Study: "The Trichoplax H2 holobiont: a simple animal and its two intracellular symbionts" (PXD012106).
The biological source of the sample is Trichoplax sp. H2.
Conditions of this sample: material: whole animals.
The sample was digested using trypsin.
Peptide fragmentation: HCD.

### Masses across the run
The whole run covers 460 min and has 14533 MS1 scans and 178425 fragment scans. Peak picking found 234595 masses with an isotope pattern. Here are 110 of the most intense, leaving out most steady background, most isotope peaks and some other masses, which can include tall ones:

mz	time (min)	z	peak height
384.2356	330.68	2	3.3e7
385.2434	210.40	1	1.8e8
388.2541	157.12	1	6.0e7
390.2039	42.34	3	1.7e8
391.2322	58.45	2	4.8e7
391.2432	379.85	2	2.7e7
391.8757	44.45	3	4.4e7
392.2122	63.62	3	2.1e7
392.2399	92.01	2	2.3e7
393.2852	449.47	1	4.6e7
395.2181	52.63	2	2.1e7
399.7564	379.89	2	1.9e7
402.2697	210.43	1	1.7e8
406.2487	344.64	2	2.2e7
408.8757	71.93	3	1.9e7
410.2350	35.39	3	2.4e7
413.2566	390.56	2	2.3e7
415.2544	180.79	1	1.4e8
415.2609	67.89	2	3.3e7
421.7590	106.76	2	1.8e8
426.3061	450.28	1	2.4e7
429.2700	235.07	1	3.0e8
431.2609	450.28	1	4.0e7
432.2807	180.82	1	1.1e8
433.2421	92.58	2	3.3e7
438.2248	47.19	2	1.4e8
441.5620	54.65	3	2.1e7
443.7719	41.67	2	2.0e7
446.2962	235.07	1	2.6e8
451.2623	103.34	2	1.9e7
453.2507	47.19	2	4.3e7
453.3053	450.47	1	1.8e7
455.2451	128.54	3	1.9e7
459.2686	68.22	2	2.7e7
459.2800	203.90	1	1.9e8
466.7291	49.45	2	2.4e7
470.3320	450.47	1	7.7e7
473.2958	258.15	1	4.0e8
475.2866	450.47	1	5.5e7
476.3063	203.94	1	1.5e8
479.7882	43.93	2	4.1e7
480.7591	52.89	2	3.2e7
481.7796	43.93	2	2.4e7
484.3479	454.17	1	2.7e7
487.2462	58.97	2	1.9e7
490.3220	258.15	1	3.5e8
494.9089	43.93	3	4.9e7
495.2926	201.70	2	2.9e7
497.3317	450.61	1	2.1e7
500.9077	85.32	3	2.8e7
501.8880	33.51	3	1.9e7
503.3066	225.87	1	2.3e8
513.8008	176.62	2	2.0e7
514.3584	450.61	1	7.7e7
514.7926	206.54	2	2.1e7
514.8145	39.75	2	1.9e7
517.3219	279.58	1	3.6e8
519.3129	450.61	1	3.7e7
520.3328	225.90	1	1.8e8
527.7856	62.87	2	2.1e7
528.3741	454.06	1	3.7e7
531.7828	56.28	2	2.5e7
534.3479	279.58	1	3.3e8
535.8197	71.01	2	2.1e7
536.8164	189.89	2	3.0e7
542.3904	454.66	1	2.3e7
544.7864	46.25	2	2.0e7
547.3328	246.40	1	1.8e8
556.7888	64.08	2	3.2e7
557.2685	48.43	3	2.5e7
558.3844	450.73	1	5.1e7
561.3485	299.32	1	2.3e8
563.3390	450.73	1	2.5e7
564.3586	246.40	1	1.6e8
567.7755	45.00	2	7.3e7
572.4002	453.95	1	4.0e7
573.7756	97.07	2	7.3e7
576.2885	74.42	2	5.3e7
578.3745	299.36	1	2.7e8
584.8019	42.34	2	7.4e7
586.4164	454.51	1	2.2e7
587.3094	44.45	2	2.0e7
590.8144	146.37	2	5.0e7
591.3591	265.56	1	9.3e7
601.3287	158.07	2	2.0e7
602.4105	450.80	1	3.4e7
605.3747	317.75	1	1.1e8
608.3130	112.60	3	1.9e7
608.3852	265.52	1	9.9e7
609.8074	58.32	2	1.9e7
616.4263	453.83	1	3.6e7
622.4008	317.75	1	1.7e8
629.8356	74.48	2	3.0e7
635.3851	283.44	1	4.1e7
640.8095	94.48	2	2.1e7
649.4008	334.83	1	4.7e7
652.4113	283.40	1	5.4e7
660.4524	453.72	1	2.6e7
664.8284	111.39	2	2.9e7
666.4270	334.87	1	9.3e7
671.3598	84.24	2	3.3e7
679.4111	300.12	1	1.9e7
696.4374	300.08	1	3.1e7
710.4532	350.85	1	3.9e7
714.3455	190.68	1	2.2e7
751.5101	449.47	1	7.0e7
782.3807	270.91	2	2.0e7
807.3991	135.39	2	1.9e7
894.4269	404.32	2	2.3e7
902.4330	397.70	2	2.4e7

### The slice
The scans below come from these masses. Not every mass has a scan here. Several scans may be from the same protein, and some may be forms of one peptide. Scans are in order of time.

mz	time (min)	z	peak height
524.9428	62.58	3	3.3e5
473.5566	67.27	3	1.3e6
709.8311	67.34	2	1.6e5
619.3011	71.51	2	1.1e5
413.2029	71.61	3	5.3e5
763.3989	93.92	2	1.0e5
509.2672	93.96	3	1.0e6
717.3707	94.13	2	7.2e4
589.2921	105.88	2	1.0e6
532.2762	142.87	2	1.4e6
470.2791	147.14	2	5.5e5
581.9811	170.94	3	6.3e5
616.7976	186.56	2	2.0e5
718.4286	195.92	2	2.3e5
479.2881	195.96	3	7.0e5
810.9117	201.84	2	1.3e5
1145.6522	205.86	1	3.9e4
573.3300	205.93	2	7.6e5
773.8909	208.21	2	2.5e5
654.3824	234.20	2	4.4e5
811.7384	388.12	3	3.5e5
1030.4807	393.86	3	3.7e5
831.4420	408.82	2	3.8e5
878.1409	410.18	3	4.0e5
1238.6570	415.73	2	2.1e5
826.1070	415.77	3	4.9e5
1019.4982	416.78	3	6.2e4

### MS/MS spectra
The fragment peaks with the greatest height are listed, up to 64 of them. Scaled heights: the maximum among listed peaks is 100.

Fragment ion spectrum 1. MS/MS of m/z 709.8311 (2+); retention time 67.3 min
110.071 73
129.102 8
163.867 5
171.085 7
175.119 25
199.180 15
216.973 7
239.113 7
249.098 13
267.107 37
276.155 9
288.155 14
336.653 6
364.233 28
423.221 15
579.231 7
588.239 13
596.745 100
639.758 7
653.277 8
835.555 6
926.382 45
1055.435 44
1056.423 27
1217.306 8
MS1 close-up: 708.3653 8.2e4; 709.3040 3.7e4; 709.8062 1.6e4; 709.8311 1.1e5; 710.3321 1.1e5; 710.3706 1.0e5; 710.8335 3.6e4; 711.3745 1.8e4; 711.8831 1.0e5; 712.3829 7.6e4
Identified fragments: y1 +R = 175.119, y8 = 926.382, y10^2+ +HE = 596.745, b3 +IIH = 364.233, a2 = 199.180, internal-HE-28 = 239.113, internal-HE-18 = 249.098, internal-HE = 267.107, H immonium = 110.071
Best hit: IIHESGFSEEDR (fairly high)
Protein: Guanine nucleotide-binding protein G(I) subunit alpha (TRIADDRAFT_50797, B3S739, Trichoplax adhaerens)

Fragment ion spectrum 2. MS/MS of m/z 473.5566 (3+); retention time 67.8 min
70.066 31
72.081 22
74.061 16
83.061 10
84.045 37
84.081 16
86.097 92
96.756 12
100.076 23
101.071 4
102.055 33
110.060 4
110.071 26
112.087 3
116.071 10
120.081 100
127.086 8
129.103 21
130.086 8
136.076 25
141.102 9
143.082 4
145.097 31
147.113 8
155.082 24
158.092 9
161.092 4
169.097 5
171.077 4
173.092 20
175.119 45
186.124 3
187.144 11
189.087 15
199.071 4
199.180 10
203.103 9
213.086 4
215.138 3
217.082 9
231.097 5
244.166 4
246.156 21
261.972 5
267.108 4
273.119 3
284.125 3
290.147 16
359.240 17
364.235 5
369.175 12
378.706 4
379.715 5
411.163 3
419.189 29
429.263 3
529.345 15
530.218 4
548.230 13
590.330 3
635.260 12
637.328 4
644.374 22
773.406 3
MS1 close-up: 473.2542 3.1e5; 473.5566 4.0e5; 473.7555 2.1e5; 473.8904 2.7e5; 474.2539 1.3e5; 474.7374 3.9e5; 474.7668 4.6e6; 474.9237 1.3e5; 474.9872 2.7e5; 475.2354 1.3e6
Identified fragments: y1 +R = 175.119, y2 +D = 290.147, y3 +E = 419.189, y4 +E = 548.230, y5 +S = 635.260, b3 +IIH = 364.235, b6 +ESG = 637.328, y1-17 = 158.092, y2-17 = 273.119, y4-18 = 530.218, a2 = 199.180, internal-HESG = 411.163, E-18 immonium = 84.045, L/I immonium = 86.097, E immonium = 102.055, H immonium = 110.071, R-17 immonium = 112.087, F immonium = 120.081
Best hit: IIHESGFSEEDR (high)
Protein: Guanine nucleotide-binding protein G(I) subunit alpha (TRIADDRAFT_50797, B3S739, Trichoplax adhaerens)

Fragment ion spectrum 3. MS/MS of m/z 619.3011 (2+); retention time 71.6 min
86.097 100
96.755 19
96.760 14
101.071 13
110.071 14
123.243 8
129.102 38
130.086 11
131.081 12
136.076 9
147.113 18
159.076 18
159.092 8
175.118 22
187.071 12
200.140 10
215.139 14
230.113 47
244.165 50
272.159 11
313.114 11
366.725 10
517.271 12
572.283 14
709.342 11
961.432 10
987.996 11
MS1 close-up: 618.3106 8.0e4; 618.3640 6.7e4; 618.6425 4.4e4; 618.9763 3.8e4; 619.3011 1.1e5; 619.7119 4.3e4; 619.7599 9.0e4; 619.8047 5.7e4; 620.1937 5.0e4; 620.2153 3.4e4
Identified fragments: y1 +R = 175.118, y4 +SFY = 572.283, y5 +H = 709.342, b2 +SA = 159.076, b3 +I = 272.159, a2 = 131.081, a3 = 244.165, L/I immonium = 86.097, Q immonium = 101.071, H immonium = 110.071, Y immonium = 136.076
Best hit: SAIEQHSFYR (high)
Protein: FERM domain-containing protein (TRIADDRAFT_55017, B3RQK0, Trichoplax adhaerens)

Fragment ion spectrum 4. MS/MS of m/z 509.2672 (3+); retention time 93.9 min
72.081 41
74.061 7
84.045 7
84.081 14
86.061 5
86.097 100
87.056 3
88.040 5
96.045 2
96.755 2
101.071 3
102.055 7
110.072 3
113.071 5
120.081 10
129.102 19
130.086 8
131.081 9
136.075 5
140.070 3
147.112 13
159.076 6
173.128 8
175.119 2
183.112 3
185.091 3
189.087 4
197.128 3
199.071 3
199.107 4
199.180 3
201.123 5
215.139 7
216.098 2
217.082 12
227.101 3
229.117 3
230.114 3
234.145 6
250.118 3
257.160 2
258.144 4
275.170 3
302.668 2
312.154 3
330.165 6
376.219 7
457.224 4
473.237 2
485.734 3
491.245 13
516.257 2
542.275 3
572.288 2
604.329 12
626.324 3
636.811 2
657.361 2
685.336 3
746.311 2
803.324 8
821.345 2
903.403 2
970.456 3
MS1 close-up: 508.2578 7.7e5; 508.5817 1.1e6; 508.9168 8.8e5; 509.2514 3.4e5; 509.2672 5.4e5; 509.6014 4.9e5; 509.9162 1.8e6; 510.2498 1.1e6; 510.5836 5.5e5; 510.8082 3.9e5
Identified fragments: y1 +K = 147.112, y1^2+ = 74.061, y5 = 626.324, y8 +NTE = 970.456, y8^2+ = 485.734, y9^2+ +I = 542.275, b2 +LS = 201.123, b3 +E = 330.165, y1-18 = 129.102, y1-17 = 130.086, b2-18 = 183.112, b3-18 = 312.154, a2 = 173.128, internal-SE-28 = 189.087, internal-SE-18 = 199.071, internal-NT = 216.098, internal-SE = 217.082, V immonium = 72.081, E-18 immonium = 84.045, K-17 immonium = 84.081, L/I immonium = 86.097, N immonium = 87.056, E immonium = 102.055, H immonium = 110.072
Best hit: LSEIINTEHENVK (high)
Protein: Glycerol-3-phosphate dehydrogenase [NAD(+)] (TRIADDRAFT_38307, B3S8R2, Trichoplax adhaerens)

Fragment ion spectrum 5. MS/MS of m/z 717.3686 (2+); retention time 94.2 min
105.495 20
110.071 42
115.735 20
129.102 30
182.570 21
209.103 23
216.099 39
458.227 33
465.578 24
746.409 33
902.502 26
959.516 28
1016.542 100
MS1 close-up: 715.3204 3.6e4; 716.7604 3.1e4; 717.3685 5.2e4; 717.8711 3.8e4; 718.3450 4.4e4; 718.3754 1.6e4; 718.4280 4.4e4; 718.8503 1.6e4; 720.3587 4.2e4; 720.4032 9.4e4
Identified fragments: y7 = 746.409, y9 +GV = 902.502, y10 +G = 959.516, y11 +G = 1016.542, b2 +TN = 216.099
Best hit: TNTTGGGVSNTLGVR (fairly high)
Protein: Transcription initiation factor TFIID subunit 1 (TRIADDRAFT_56340, B3RXV1, Trichoplax adhaerens)

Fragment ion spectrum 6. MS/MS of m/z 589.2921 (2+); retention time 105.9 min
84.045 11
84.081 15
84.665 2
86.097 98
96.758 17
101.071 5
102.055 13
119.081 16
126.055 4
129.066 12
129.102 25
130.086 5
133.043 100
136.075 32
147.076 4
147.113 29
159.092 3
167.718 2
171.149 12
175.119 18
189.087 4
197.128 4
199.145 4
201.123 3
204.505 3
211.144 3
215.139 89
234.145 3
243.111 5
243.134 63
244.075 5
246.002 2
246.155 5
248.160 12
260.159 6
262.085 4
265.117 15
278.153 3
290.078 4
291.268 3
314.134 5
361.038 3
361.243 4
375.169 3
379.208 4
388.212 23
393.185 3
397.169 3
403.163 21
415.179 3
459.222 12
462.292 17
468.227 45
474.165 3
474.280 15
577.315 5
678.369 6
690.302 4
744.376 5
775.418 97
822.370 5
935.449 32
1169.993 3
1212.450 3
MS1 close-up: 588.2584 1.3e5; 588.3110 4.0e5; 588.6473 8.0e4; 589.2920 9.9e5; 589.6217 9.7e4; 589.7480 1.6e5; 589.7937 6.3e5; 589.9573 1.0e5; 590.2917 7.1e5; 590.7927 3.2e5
Identified fragments: y1 +K = 147.113, y2 +T = 248.160, y3 +L = 361.243, y4 +T = 462.292, y5 +D = 577.315, y6 +T = 678.369, y7 +P = 775.418, y7^2+ = 388.212, y8 +C[Carbamidomethyl] = 935.449, y8^2+ = 468.227, b2 +LE = 243.134, b3 +C[Carbamidomethyl] = 403.163, y1-18 = 129.102, y1-17 = 130.086, y7-18^2+ = 379.208, y8-18^2+ = 459.222, a2 = 215.139, a3 = 375.169, internal-EC[Carbamidomethyl]-28 = 262.085, internal-EC[Carbamidomethyl] = 290.078, internal-PTD = 314.134, internal-PTDT = 415.179, internal-C[Carbamidomethyl]PTD = 474.165, E-18 immonium = 84.045, K-17 immonium = 84.081, L/I immonium = 86.097, E immonium = 102.055, C(cam) immonium = 133.043
Best hit: LEC[Carbamidomethyl]PTDTLTK (high)
Protein: FERM domain-containing protein (TRIADDRAFT_55017, B3RQK0, Trichoplax adhaerens)

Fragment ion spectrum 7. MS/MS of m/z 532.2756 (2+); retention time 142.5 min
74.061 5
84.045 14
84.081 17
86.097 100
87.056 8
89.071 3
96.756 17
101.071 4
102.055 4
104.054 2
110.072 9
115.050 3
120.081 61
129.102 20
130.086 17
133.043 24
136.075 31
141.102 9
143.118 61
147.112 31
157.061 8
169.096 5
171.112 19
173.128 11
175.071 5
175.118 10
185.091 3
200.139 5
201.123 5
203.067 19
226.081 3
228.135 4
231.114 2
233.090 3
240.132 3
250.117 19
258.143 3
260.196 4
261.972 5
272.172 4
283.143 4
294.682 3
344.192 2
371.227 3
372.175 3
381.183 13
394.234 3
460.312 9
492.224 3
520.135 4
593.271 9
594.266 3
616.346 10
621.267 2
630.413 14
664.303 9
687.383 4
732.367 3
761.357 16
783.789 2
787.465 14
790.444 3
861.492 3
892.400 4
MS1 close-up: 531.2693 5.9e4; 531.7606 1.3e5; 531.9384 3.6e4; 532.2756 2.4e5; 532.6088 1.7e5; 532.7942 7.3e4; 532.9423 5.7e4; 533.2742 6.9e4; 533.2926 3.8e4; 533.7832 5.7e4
Identified fragments: y1 +K = 147.112, y2 +I = 260.196, y4 +SL = 460.312, y6 +GI = 630.413, y7 +C[Carbamidomethyl] = 790.444, y8 +A = 861.492, b2 +SD = 203.067, y1-18 = 129.102, y1-17 = 130.086, a2 = 175.071, internal-GIS-18 = 240.132, internal-GIS = 258.143, internal-GISL = 371.227, K-17 immonium = 84.081, L/I immonium = 86.097, C(cam) immonium = 133.043
Best hit: SDAC[Carbamidomethyl]GISLIK (high)
Protein: Glycerol-3-phosphate dehydrogenase [NAD(+)] (TRIADDRAFT_38307, B3S8R2, Trichoplax adhaerens)

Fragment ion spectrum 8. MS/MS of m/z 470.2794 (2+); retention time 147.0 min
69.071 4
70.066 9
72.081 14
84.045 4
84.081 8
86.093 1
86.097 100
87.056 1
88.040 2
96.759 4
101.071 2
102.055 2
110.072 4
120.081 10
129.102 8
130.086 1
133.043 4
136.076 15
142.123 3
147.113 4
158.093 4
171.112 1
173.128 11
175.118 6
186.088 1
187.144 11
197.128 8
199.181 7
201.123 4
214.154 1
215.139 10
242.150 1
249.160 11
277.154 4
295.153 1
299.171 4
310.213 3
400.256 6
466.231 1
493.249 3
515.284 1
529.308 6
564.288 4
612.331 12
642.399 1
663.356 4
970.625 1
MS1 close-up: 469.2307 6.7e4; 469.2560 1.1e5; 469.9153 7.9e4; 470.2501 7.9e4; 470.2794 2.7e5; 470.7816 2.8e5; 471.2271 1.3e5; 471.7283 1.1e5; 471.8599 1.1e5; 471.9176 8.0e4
Identified fragments: y1 +K = 147.113, y4 +GPV = 400.256, y5 +D = 515.284, y6 +P = 612.331, b2 +LT = 215.139, y1-18 = 129.102, y1-17 = 130.086, b2-18 = 197.128, b3-18 = 310.213, a2 = 187.144, internal-PDGPV = 466.231, P immonium = 70.066, V immonium = 72.081, K-17 immonium = 84.081, L/I immonium = 86.097, D immonium = 88.040
Best hit: LTIPDGPVK (high)
Protein: FERM domain-containing protein (TRIADDRAFT_55017, B3RQK0, Trichoplax adhaerens)

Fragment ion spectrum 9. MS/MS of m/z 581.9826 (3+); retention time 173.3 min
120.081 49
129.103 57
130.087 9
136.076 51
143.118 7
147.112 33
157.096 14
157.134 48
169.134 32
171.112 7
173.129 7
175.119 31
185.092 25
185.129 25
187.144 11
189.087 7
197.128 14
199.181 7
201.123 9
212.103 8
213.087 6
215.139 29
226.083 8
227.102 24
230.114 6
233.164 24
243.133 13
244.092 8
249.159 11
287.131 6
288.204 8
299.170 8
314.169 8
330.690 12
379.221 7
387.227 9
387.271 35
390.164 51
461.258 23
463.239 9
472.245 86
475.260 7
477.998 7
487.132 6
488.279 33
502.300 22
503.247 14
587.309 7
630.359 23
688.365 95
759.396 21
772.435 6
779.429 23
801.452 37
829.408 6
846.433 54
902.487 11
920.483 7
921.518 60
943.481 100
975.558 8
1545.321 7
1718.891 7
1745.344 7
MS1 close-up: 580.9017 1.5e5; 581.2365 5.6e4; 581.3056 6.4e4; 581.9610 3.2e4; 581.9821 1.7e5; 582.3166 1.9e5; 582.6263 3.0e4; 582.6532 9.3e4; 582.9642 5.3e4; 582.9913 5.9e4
Identified fragments: y1 +R = 175.119, y2 +L = 288.204, y3 +V = 387.271, y4 +D = 502.300, y5 +Q = 630.359, y6 +E = 759.396, y7 +S = 846.433, y8 +P = 943.481, y8^2+ = 472.245, b2 +LG = 171.112, b6 = 688.365, b7 +I = 801.452, y7-17 = 829.408, y8-18^2+ = 463.239, a2 = 143.118, internal-PS-28 = 157.096, internal-PS = 185.092, internal-PE = 227.102, internal-QD = 244.092, internal-PEY = 390.164, internal-PEYI = 503.247, Y immonium = 136.076
Best hit: LGKPEYIPSEQDVLR (high)
Protein: Guanine nucleotide-binding protein G(I) subunit alpha (TRIADDRAFT_50797, B3S739, Trichoplax adhaerens)

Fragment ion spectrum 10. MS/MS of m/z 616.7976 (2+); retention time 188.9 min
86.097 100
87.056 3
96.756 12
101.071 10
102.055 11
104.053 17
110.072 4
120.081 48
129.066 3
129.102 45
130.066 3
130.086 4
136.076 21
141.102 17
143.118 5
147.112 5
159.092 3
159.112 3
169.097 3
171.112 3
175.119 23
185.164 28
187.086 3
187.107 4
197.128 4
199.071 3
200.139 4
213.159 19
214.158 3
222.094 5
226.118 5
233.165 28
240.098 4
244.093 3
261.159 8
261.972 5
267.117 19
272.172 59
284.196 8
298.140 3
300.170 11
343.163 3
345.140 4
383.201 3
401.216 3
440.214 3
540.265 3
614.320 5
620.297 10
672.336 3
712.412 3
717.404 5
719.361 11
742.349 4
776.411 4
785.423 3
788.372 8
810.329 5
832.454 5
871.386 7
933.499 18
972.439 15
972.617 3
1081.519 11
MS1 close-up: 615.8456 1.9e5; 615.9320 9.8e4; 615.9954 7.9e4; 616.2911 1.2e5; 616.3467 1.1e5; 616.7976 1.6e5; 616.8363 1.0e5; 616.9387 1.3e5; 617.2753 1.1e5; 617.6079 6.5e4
Identified fragments: y1 +R = 175.119, y6 = 742.349, y7 +E = 871.386, y8 +T = 972.439, b2 +FI = 261.159, a2 = 233.165, L/I immonium = 86.097, E immonium = 102.055, F immonium = 120.081, Y immonium = 136.076
Best hit: FITEFYGEAR (fairly high)
Protein: Glycerol-3-phosphate dehydrogenase [NAD(+)] (TRIADDRAFT_38307, B3S8R2, Trichoplax adhaerens)

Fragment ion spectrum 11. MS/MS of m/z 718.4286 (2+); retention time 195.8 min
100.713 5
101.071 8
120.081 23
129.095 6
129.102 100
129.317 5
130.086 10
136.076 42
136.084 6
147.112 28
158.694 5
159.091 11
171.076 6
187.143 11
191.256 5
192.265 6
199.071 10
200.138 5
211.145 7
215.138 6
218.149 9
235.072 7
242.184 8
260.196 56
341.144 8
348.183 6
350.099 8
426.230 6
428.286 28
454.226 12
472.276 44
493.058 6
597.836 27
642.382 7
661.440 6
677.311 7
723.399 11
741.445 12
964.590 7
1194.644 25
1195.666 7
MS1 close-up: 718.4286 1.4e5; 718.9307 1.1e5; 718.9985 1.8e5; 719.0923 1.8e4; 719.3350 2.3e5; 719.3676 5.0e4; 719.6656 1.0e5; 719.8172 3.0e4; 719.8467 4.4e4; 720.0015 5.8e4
Identified fragments: y1 +K = 147.112, y2 +I = 260.196, y4 +PD = 472.276, y6 +AV = 642.382, y7 +V = 741.445, y11^2+ = 597.836, b2 +KL = 242.184, b9 = 964.590, y1-18 = 129.102, y1-17 = 130.086, internal-PEN = 341.144, internal-LPEN = 454.226
Best hit: KLPENIVAVPDIK (high)
Protein: Glycerol-3-phosphate dehydrogenase [NAD(+)] (TRIADDRAFT_38307, B3S8R2, Trichoplax adhaerens)

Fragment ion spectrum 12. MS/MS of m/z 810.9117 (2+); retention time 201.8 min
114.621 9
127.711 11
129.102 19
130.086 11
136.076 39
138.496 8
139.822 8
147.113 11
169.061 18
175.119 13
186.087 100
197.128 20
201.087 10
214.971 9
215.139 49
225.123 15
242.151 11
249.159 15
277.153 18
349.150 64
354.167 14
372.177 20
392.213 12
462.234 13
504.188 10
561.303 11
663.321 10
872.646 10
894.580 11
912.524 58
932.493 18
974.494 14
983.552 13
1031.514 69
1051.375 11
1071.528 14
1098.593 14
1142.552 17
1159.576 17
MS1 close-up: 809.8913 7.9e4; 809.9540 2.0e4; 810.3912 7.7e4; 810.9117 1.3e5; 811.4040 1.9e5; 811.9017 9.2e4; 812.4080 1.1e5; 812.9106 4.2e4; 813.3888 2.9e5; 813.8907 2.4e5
Identified fragments: y1 +K = 147.113, y9 = 974.494, y10 +G = 1031.514, y11 +Q = 1159.576, b2 +GQ = 186.087, b3 +Y = 349.150, b4 +L = 462.234, y1-18 = 129.102, y1-17 = 130.086, b2-17 = 169.061, internal-LT-18 = 197.128, internal-EA = 201.087, internal-LT = 215.139, internal-LQ = 242.151, internal-YL-28 = 249.159, internal-YL = 277.153, Y immonium = 136.076
Best hit: GQYLQGPLTAMEANK (fairly high)
Protein: Glycerol-3-phosphate dehydrogenase [NAD(+)] (TRIADDRAFT_38307, B3S8R2, Trichoplax adhaerens)

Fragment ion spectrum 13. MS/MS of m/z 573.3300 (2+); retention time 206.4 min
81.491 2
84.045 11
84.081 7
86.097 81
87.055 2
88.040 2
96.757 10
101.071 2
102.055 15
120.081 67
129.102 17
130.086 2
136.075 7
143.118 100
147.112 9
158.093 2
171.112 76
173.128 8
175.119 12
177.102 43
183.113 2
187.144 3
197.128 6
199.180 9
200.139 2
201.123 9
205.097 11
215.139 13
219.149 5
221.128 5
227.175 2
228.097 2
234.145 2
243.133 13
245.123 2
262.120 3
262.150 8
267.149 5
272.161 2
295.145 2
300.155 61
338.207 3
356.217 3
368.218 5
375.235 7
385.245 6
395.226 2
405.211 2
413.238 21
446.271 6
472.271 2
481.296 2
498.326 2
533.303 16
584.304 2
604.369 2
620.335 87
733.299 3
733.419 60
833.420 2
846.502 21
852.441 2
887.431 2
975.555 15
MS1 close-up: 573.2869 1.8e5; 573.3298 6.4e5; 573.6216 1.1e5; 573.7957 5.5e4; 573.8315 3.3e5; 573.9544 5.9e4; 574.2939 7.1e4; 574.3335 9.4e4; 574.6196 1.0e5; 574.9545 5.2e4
Identified fragments: y1 +R = 175.119, y2 +S = 262.150, y3 +I = 375.235, y4 +A = 446.271, y5 +S = 533.303, y6 +S = 620.335, y7 +I = 733.419, y8 +L = 846.502, b2 +GI = 171.112, b3 +E = 300.155, b4 +L = 413.238, y1-17 = 158.093, y2-17 = 245.123, b4-18 = 395.226, a2 = 143.118, a3 = 272.161, a4 = 385.245, internal-IS-28 = 173.128, internal-IS-18 = 183.113, internal-LI-28 = 199.180, internal-IS = 201.123, internal-IE-28 = 215.139, internal-LI = 227.175, internal-IE = 243.133, internal-IEL-18 = 338.207, internal-IEL = 356.217, E-18 immonium = 84.045, L/I immonium = 86.097, E immonium = 102.055
Best hit: GIELISSAISR (high)
Protein: Glycerol-3-phosphate dehydrogenase [NAD(+)] (TRIADDRAFT_38307, B3S8R2, Trichoplax adhaerens)

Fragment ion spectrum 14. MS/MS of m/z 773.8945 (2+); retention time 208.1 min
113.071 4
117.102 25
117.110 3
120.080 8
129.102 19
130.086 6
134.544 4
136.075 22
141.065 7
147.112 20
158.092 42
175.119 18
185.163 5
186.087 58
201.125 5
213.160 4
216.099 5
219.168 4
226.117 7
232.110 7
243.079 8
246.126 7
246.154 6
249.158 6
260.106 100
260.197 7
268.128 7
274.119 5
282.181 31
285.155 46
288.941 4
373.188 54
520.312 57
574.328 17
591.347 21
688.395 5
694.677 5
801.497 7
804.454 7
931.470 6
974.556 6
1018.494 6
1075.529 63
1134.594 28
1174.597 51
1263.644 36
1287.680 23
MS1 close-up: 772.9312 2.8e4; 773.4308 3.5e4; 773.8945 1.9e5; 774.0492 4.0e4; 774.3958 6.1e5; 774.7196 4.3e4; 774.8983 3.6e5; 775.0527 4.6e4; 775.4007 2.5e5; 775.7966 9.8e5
Identified fragments: y1 +R = 175.119, y2 +A = 246.154, y6 = 574.328, y9 +GNW = 931.470, y10 +S = 1018.494, y11 +G = 1075.529, y12 +V = 1174.597, y13 +I = 1287.680, b2 +VC[Carbamidomethyl] = 260.106, b3 +I = 373.188, y1-17 = 158.092, a2 = 232.110, internal-IV-28 = 185.163, internal-IV = 213.160, internal-GSA = 216.099, internal-C[Carbamidomethyl]I-28 = 246.126, internal-C[Carbamidomethyl]I = 274.119
Best hit: VC[Carbamidomethyl]IVGSGNWGSAIAR (high)
Protein: Glycerol-3-phosphate dehydrogenase [NAD(+)] (TRIADDRAFT_38307, B3S8R2, Trichoplax adhaerens)
Probably co-isolated: NAVEC[Carbamidomethyl]GLNVAPYIK, charge 2, m/z 774.40; its peaks: y1 = 147.112, b2 = 186.087, y2 = 260.197, b3 = 285.155, y4 = 520.312, y5 = 591.347, y7 = 804.454, y9 = 974.556, y10 = 1134.594

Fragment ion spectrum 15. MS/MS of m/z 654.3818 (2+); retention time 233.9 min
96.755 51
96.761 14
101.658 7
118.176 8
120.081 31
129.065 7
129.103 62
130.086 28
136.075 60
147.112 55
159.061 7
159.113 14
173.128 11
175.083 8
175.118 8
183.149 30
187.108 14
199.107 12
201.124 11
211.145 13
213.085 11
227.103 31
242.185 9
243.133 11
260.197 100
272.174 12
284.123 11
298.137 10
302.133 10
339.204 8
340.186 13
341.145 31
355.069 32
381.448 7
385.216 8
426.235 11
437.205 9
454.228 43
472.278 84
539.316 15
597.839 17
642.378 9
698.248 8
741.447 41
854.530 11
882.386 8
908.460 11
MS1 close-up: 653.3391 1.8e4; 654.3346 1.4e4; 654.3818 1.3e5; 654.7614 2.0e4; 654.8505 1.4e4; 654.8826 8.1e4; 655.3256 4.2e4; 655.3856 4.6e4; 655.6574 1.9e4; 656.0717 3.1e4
Compared with scan 11, the neutral mass is about 128.09 Da lighter. Recurring here: that scan's y1, y2, y4, y6, y7 and y11^2+.
Identified fragments: y1 +K = 147.112, y2 +I = 260.197, y4 +PD = 472.278, y6 +AV = 642.378, y7 +V = 741.447, y8 +I = 854.530, y11^2+ +PEN = 597.839, b2 +LP = 211.145, b3 +E = 340.186, b4 +N = 454.228, y1-18 = 129.103, y1-17 = 130.086, y2-18 = 242.185, b4-17 = 437.205, a2 = 183.149, a4 = 426.235, internal-PE-28 = 199.107, internal-PD = 213.085, internal-PE = 227.103, internal-PEN = 341.145
Best hit: LPENIVAVPDIK (high)
Protein: Glycerol-3-phosphate dehydrogenase [NAD(+)] (TRIADDRAFT_38307, B3S8R2, Trichoplax adhaerens)

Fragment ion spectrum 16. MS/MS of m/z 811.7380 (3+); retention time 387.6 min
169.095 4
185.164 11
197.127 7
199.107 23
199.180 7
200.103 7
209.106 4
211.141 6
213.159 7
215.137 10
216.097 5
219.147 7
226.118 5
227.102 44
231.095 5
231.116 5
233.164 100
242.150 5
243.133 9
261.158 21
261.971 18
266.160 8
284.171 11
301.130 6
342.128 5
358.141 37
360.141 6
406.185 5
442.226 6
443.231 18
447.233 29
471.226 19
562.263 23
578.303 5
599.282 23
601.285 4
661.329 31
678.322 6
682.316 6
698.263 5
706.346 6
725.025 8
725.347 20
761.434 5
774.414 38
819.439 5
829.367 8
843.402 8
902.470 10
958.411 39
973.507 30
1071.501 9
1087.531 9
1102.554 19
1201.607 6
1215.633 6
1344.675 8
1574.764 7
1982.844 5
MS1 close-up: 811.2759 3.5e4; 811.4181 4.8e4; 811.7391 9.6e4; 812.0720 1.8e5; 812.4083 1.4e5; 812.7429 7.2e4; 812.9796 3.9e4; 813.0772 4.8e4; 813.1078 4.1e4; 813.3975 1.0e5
Identified fragments: y2 +HK = 284.171, y3 +Y = 447.233, y4 +D = 562.263, y5 +V = 661.329, y6 +I = 774.414, y7 +Q = 902.470, y8 +A = 973.507, y9 +E = 1102.554, y10 +I = 1215.633, y11 +E = 1344.675, y13 +TE = 1574.764, b2 +FL = 261.158, y2-18 = 266.160, y14-17^2+ = 843.402, a2 = 233.164, internal-IV-28 = 185.164, internal-PE-28 = 199.107, internal-AQ = 200.103, internal-LP = 211.141, internal-IV = 213.159, internal-EI-28 = 215.137, internal-PE = 227.102, internal-TE = 231.095, internal-IQ = 242.150, internal-EI = 243.133, internal-YH = 301.130, internal-TEE-18 = 342.128, internal-PEM = 358.141, internal-TEE = 360.141, internal-IEAQ = 442.226, internal-LPEM = 471.226, internal-PEMIQ = 599.282
Best hit: FLPEMIQTEEIEAQIVDYHK (high)
Protein: FERM domain-containing protein (TRIADDRAFT_55017, B3RQK0, Trichoplax adhaerens)

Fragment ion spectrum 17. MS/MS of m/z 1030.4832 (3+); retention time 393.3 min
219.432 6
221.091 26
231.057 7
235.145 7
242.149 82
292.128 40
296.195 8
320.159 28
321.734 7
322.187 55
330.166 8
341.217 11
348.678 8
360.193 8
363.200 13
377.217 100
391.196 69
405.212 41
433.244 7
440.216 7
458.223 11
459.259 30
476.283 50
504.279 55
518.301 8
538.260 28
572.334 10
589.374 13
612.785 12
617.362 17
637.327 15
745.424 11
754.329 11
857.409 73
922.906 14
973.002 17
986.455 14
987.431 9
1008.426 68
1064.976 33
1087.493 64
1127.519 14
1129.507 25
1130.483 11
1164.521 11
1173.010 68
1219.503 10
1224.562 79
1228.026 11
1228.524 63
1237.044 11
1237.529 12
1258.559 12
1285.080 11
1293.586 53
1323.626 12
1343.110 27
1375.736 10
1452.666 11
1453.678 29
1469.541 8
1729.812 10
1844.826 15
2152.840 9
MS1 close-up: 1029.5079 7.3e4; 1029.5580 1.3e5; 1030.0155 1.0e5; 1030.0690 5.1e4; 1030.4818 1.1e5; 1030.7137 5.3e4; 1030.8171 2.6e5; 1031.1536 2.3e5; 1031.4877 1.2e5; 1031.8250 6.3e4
Identified fragments: y2 +FR = 322.187, y4 +SE = 538.260, y5 +V = 637.327, y7 +GY = 857.409, y8 +E = 986.455, y9 +T = 1087.493, y10 +H = 1224.562, y10^2+ = 612.785, y11 +V = 1323.626, y12 +E = 1452.666, y17^2+ = 1008.426, y18^2+ +L = 1064.976, y19^2+ +E = 1129.507, y20^2+ +S = 1173.010, y21^2+ +Q = 1237.044, y22^2+ +L = 1293.586, y23^2+ +V = 1343.110, b3 +LAG = 242.149, b4 +Y = 405.212, b5 +V = 504.279, b6 +L = 617.362, b7 +Q = 745.424, y21-18^2+ = 1228.026, y21-17^2+ = 1228.524, y22-17^2+ = 1285.080, a4 = 377.217, a5 = 476.283, internal-GY = 221.091, internal-AGY = 292.128, internal-GYV = 320.159, internal-SEL = 330.166, internal-VLQ = 341.217, internal-AGYV = 391.196, internal-GYVL = 433.244, internal-LQSE = 458.223
Best hit: LAGYVLQSELGDFDEEVHTEGYVSEFR (high)
Protein: FERM domain-containing protein (TRIADDRAFT_55017, B3RQK0, Trichoplax adhaerens)

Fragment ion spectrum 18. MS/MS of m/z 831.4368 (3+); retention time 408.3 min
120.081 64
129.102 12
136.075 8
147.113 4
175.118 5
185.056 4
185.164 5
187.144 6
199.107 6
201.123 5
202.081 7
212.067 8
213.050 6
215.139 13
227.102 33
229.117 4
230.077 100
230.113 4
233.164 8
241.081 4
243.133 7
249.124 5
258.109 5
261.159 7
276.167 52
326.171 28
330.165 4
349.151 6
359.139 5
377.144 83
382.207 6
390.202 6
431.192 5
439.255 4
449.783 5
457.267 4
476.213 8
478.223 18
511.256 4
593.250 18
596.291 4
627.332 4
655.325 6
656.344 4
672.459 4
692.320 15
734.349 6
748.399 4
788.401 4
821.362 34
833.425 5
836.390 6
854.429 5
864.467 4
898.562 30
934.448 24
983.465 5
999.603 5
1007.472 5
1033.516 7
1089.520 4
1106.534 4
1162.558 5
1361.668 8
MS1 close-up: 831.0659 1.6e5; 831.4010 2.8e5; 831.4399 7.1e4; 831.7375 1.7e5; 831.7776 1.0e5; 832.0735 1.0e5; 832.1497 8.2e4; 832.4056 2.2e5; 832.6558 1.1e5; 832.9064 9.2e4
Identified fragments: y1 +K = 147.113, y3^2+ +LL = 187.144, y6 +IVS = 672.459, y8 +PE = 898.562, y8^2+ = 449.783, y9 +T = 999.603, y16^2+ = 864.467, b2 +LF = 261.159, b3 +E = 390.202, b7 = 836.390, b10 +PGV = 1089.520, y1-18 = 129.102, a2 = 233.164, F immonium = 120.081
Best hit: LFEIM[Oxidation]DAPGVQEFTPEIVSLLK (fairly high)
Protein: Guanine nucleotide-binding protein G(I) subunit alpha (TRIADDRAFT_50797, B3S739, Trichoplax adhaerens)

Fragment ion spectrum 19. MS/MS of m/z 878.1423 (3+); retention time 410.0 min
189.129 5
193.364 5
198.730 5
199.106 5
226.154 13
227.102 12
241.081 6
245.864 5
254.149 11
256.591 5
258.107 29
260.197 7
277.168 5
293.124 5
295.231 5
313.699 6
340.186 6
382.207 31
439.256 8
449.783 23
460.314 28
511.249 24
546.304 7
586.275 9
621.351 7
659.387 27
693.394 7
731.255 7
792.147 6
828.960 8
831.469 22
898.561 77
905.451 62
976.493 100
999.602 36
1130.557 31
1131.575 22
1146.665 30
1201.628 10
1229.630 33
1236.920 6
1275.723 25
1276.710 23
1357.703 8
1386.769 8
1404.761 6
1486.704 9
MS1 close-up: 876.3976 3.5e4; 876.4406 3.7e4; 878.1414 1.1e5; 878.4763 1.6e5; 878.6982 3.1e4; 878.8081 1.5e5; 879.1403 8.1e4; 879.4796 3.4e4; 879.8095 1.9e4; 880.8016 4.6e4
Compared with scan 18, the neutral mass is about 140.12 Da heavier. Recurring here: scan 18's y8, y8^2+ and y9. Shifted by that mass: that scan's b7 to 976.493 (b8 here), b10 to 1229.630 (b11 here).
Identified fragments: y2 +LK = 260.197, y4 +SL = 460.314, y8 = 898.561, y8^2+ = 449.783, y9 +T = 999.602, y10 +F = 1146.665, y11 +E = 1275.723, y15^2+ = 828.960, b4 = 546.304, b5 +I = 659.387, b7 +MD = 905.451, b8 +A = 976.493, b10 +PG = 1130.557, b11 +V = 1229.630, b12 +Q = 1357.703, y12-17 = 1386.769, y12-18^2+ = 693.394, internal-TP = 199.106, internal-PE = 227.102, internal-PGV = 254.149, internal-QE = 258.107, internal-PEI = 340.186, internal-PGVQ = 382.207, internal-PEIV = 439.256, internal-PGVQE = 511.249
Best hit: RLFEIMDAPGVQEFTPEIVSLLK (high)
Protein: Guanine nucleotide-binding protein G(I) subunit alpha (TRIADDRAFT_50797, B3S739, Trichoplax adhaerens)

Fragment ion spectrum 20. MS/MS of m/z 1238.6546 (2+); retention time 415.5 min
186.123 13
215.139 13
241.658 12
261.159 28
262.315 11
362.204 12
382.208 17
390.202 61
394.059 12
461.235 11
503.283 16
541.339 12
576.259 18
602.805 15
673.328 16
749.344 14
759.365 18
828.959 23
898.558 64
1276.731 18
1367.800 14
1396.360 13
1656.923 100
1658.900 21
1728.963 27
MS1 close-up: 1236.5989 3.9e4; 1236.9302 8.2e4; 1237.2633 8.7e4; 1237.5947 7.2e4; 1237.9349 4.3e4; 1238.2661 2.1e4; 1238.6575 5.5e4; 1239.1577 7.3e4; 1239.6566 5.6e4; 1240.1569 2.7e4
Compared with scan 18, this peptide measures about 15.99 Da lighter. Shared peaks include scan 18's b2, b3 and y8.
Identified fragments: y8 = 898.558, y15 = 1656.923, y15^2+ = 828.959, b2 +LF = 261.159, b3 +E = 390.202, b4 +I = 503.283, b6 +MD = 749.344, a3 = 362.204, internal-PGVQ = 382.208
Best hit: LFEIMDAPGVQEFTPEIVSLLK (fairly high)
Protein: Guanine nucleotide-binding protein G(I) subunit alpha (TRIADDRAFT_50797, B3S739, Trichoplax adhaerens)

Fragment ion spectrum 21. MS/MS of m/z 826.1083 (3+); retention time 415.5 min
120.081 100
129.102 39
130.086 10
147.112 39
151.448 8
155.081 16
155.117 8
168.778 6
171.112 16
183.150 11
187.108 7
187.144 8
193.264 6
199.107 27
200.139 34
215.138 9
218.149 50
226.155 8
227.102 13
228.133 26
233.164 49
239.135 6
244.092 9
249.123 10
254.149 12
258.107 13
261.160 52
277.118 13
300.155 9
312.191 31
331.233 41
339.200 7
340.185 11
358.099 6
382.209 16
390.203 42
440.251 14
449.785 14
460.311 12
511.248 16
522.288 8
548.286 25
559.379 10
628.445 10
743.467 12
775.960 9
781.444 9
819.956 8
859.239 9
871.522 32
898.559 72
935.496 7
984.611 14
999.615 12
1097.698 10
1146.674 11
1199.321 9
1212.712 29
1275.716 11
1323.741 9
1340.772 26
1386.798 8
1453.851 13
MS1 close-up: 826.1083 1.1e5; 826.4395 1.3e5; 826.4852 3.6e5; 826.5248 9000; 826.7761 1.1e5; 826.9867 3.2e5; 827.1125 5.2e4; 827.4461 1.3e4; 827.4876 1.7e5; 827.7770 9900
Same neutral mass as scan 20, at another charge and at about the same time. Recurring here: scan 20's b2, b3 and y8.
Identified fragments: y1 +K = 147.112, y3^2+ +LL = 187.144, y4 +S = 460.311, y5 +V = 559.379, y8 +PEI = 898.559, y8^2+ = 449.785, y9 +T = 999.615, y10 +F = 1146.674, y11 +E = 1275.716, b2 +LF = 261.160, b3 +E = 390.203, y1-18 = 129.102, y1-17 = 130.086, y15-18^2+ = 819.956, a2 = 233.164, internal-PGV = 254.149, internal-PEI = 340.185, internal-PGVQ = 382.209, internal-PGVQE = 511.248, F immonium = 120.081
Best hit: LFEIMDAPGVQEFTPEIVSLLK (fairly high)
Protein: Guanine nucleotide-binding protein G(I) subunit alpha (TRIADDRAFT_50797, B3S739, Trichoplax adhaerens)

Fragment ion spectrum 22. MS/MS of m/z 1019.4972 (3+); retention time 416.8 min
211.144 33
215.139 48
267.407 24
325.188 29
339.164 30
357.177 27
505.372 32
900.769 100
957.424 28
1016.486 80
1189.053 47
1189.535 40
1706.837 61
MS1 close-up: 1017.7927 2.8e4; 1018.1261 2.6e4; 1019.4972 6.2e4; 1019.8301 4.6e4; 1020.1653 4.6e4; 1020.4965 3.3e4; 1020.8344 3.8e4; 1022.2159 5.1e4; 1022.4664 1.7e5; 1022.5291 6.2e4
Identified fragments: y14 = 1706.837, y17^2+ +PEV = 1016.486, y20^2+ +DDD = 1189.053, y23^3+ +PLL = 900.769, b3 +ELN = 357.177, b3-18 = 339.164, a2 = 215.139, internal-PL = 211.144, internal-LNP = 325.188
Best hit: ELNPLLDDDPEVGISWLFEHTVMQMK (low)
Protein: Transcription initiation factor TFIID subunit 1 (TRIADDRAFT_56340, B3RXV1, Trichoplax adhaerens), if the peptide is right

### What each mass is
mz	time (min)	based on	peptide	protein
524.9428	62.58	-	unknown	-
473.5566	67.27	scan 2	IIHESGFSEEDR	Guanine nucleotide-binding protein G(I) subunit alpha (B3S739)
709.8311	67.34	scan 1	IIHESGFSEEDR	Guanine nucleotide-binding protein G(I) subunit alpha (B3S739)
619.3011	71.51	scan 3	SAIEQHSFYR	FERM domain-containing protein (B3RQK0)
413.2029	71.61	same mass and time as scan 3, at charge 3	SAIEQHSFYR	FERM domain-containing protein (B3RQK0)
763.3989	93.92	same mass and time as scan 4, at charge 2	LSEIINTEHENVK	Glycerol-3-phosphate dehydrogenase [NAD(+)] (B3S8R2)
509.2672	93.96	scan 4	LSEIINTEHENVK	Glycerol-3-phosphate dehydrogenase [NAD(+)] (B3S8R2)
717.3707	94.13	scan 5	TNTTGGGVSNTLGVR	Transcription initiation factor TFIID subunit 1 (B3RXV1)
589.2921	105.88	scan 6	LEC[Carbamidomethyl]PTDTLTK	FERM domain-containing protein (B3RQK0)
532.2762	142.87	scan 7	SDAC[Carbamidomethyl]GISLIK	Glycerol-3-phosphate dehydrogenase [NAD(+)] (B3S8R2)
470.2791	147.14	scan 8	LTIPDGPVK	FERM domain-containing protein (B3RQK0)
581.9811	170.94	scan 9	LGKPEYIPSEQDVLR	Guanine nucleotide-binding protein G(I) subunit alpha (B3S739)
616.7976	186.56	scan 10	FITEFYGEAR	Glycerol-3-phosphate dehydrogenase [NAD(+)] (B3S8R2)
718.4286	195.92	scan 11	KLPENIVAVPDIK	Glycerol-3-phosphate dehydrogenase [NAD(+)] (B3S8R2)
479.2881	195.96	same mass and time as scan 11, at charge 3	KLPENIVAVPDIK	Glycerol-3-phosphate dehydrogenase [NAD(+)] (B3S8R2)
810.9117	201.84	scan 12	GQYLQGPLTAMEANK	Glycerol-3-phosphate dehydrogenase [NAD(+)] (B3S8R2)
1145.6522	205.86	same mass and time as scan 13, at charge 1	GIELISSAISR	Glycerol-3-phosphate dehydrogenase [NAD(+)] (B3S8R2)
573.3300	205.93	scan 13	GIELISSAISR	Glycerol-3-phosphate dehydrogenase [NAD(+)] (B3S8R2)
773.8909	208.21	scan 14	VC[Carbamidomethyl]IVGSGNWGSAIAR	Glycerol-3-phosphate dehydrogenase [NAD(+)] (B3S8R2)
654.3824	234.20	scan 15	LPENIVAVPDIK	Glycerol-3-phosphate dehydrogenase [NAD(+)] (B3S8R2)
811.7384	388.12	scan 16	FLPEMIQTEEIEAQIVDYHK	FERM domain-containing protein (B3RQK0)
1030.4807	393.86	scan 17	LAGYVLQSELGDFDEEVHTEGYVSEFR	FERM domain-containing protein (B3RQK0)
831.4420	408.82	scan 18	LFEIM[Oxidation]DAPGVQEFTPEIVSLLK	Guanine nucleotide-binding protein G(I) subunit alpha (B3S739)
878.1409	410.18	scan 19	RLFEIMDAPGVQEFTPEIVSLLK	Guanine nucleotide-binding protein G(I) subunit alpha (B3S739)
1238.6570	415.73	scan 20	LFEIMDAPGVQEFTPEIVSLLK	Guanine nucleotide-binding protein G(I) subunit alpha (B3S739)
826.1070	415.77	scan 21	LFEIMDAPGVQEFTPEIVSLLK	Guanine nucleotide-binding protein G(I) subunit alpha (B3S739)
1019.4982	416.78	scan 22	ELNPLLDDDPEVGISWLFEHTVMQMK (uncertain)	Transcription initiation factor TFIID subunit 1 (B3RXV1), if the peptide is right

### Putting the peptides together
- Scans 1, 2, 9, 18, 19, 20 and 21: 4 peptides of Guanine nucleotide-binding protein G(I) subunit alpha (TRIADDRAFT_50797, B3S739, Trichoplax adhaerens). These scans cover residues 55-66, 107-129 and 163-177 of its 355 residues.
- Scans 3, 6, 8, 16 and 17: 5 peptides of FERM domain-containing protein (TRIADDRAFT_55017, B3RQK0, Trichoplax adhaerens). These scans cover residues 115-171 and 274-292 of its 527 residues.
- Scans 4, 7, 10, 11, 12, 13, 14 and 15: 8 peptides of Glycerol-3-phosphate dehydrogenase [NAD(+)] (TRIADDRAFT_38307, B3S8R2, Trichoplax adhaerens). These scans cover residues 7-21, 51-63, 69-81, 112-121, 129-139, 239-248 and 294-308 of its 351 residues.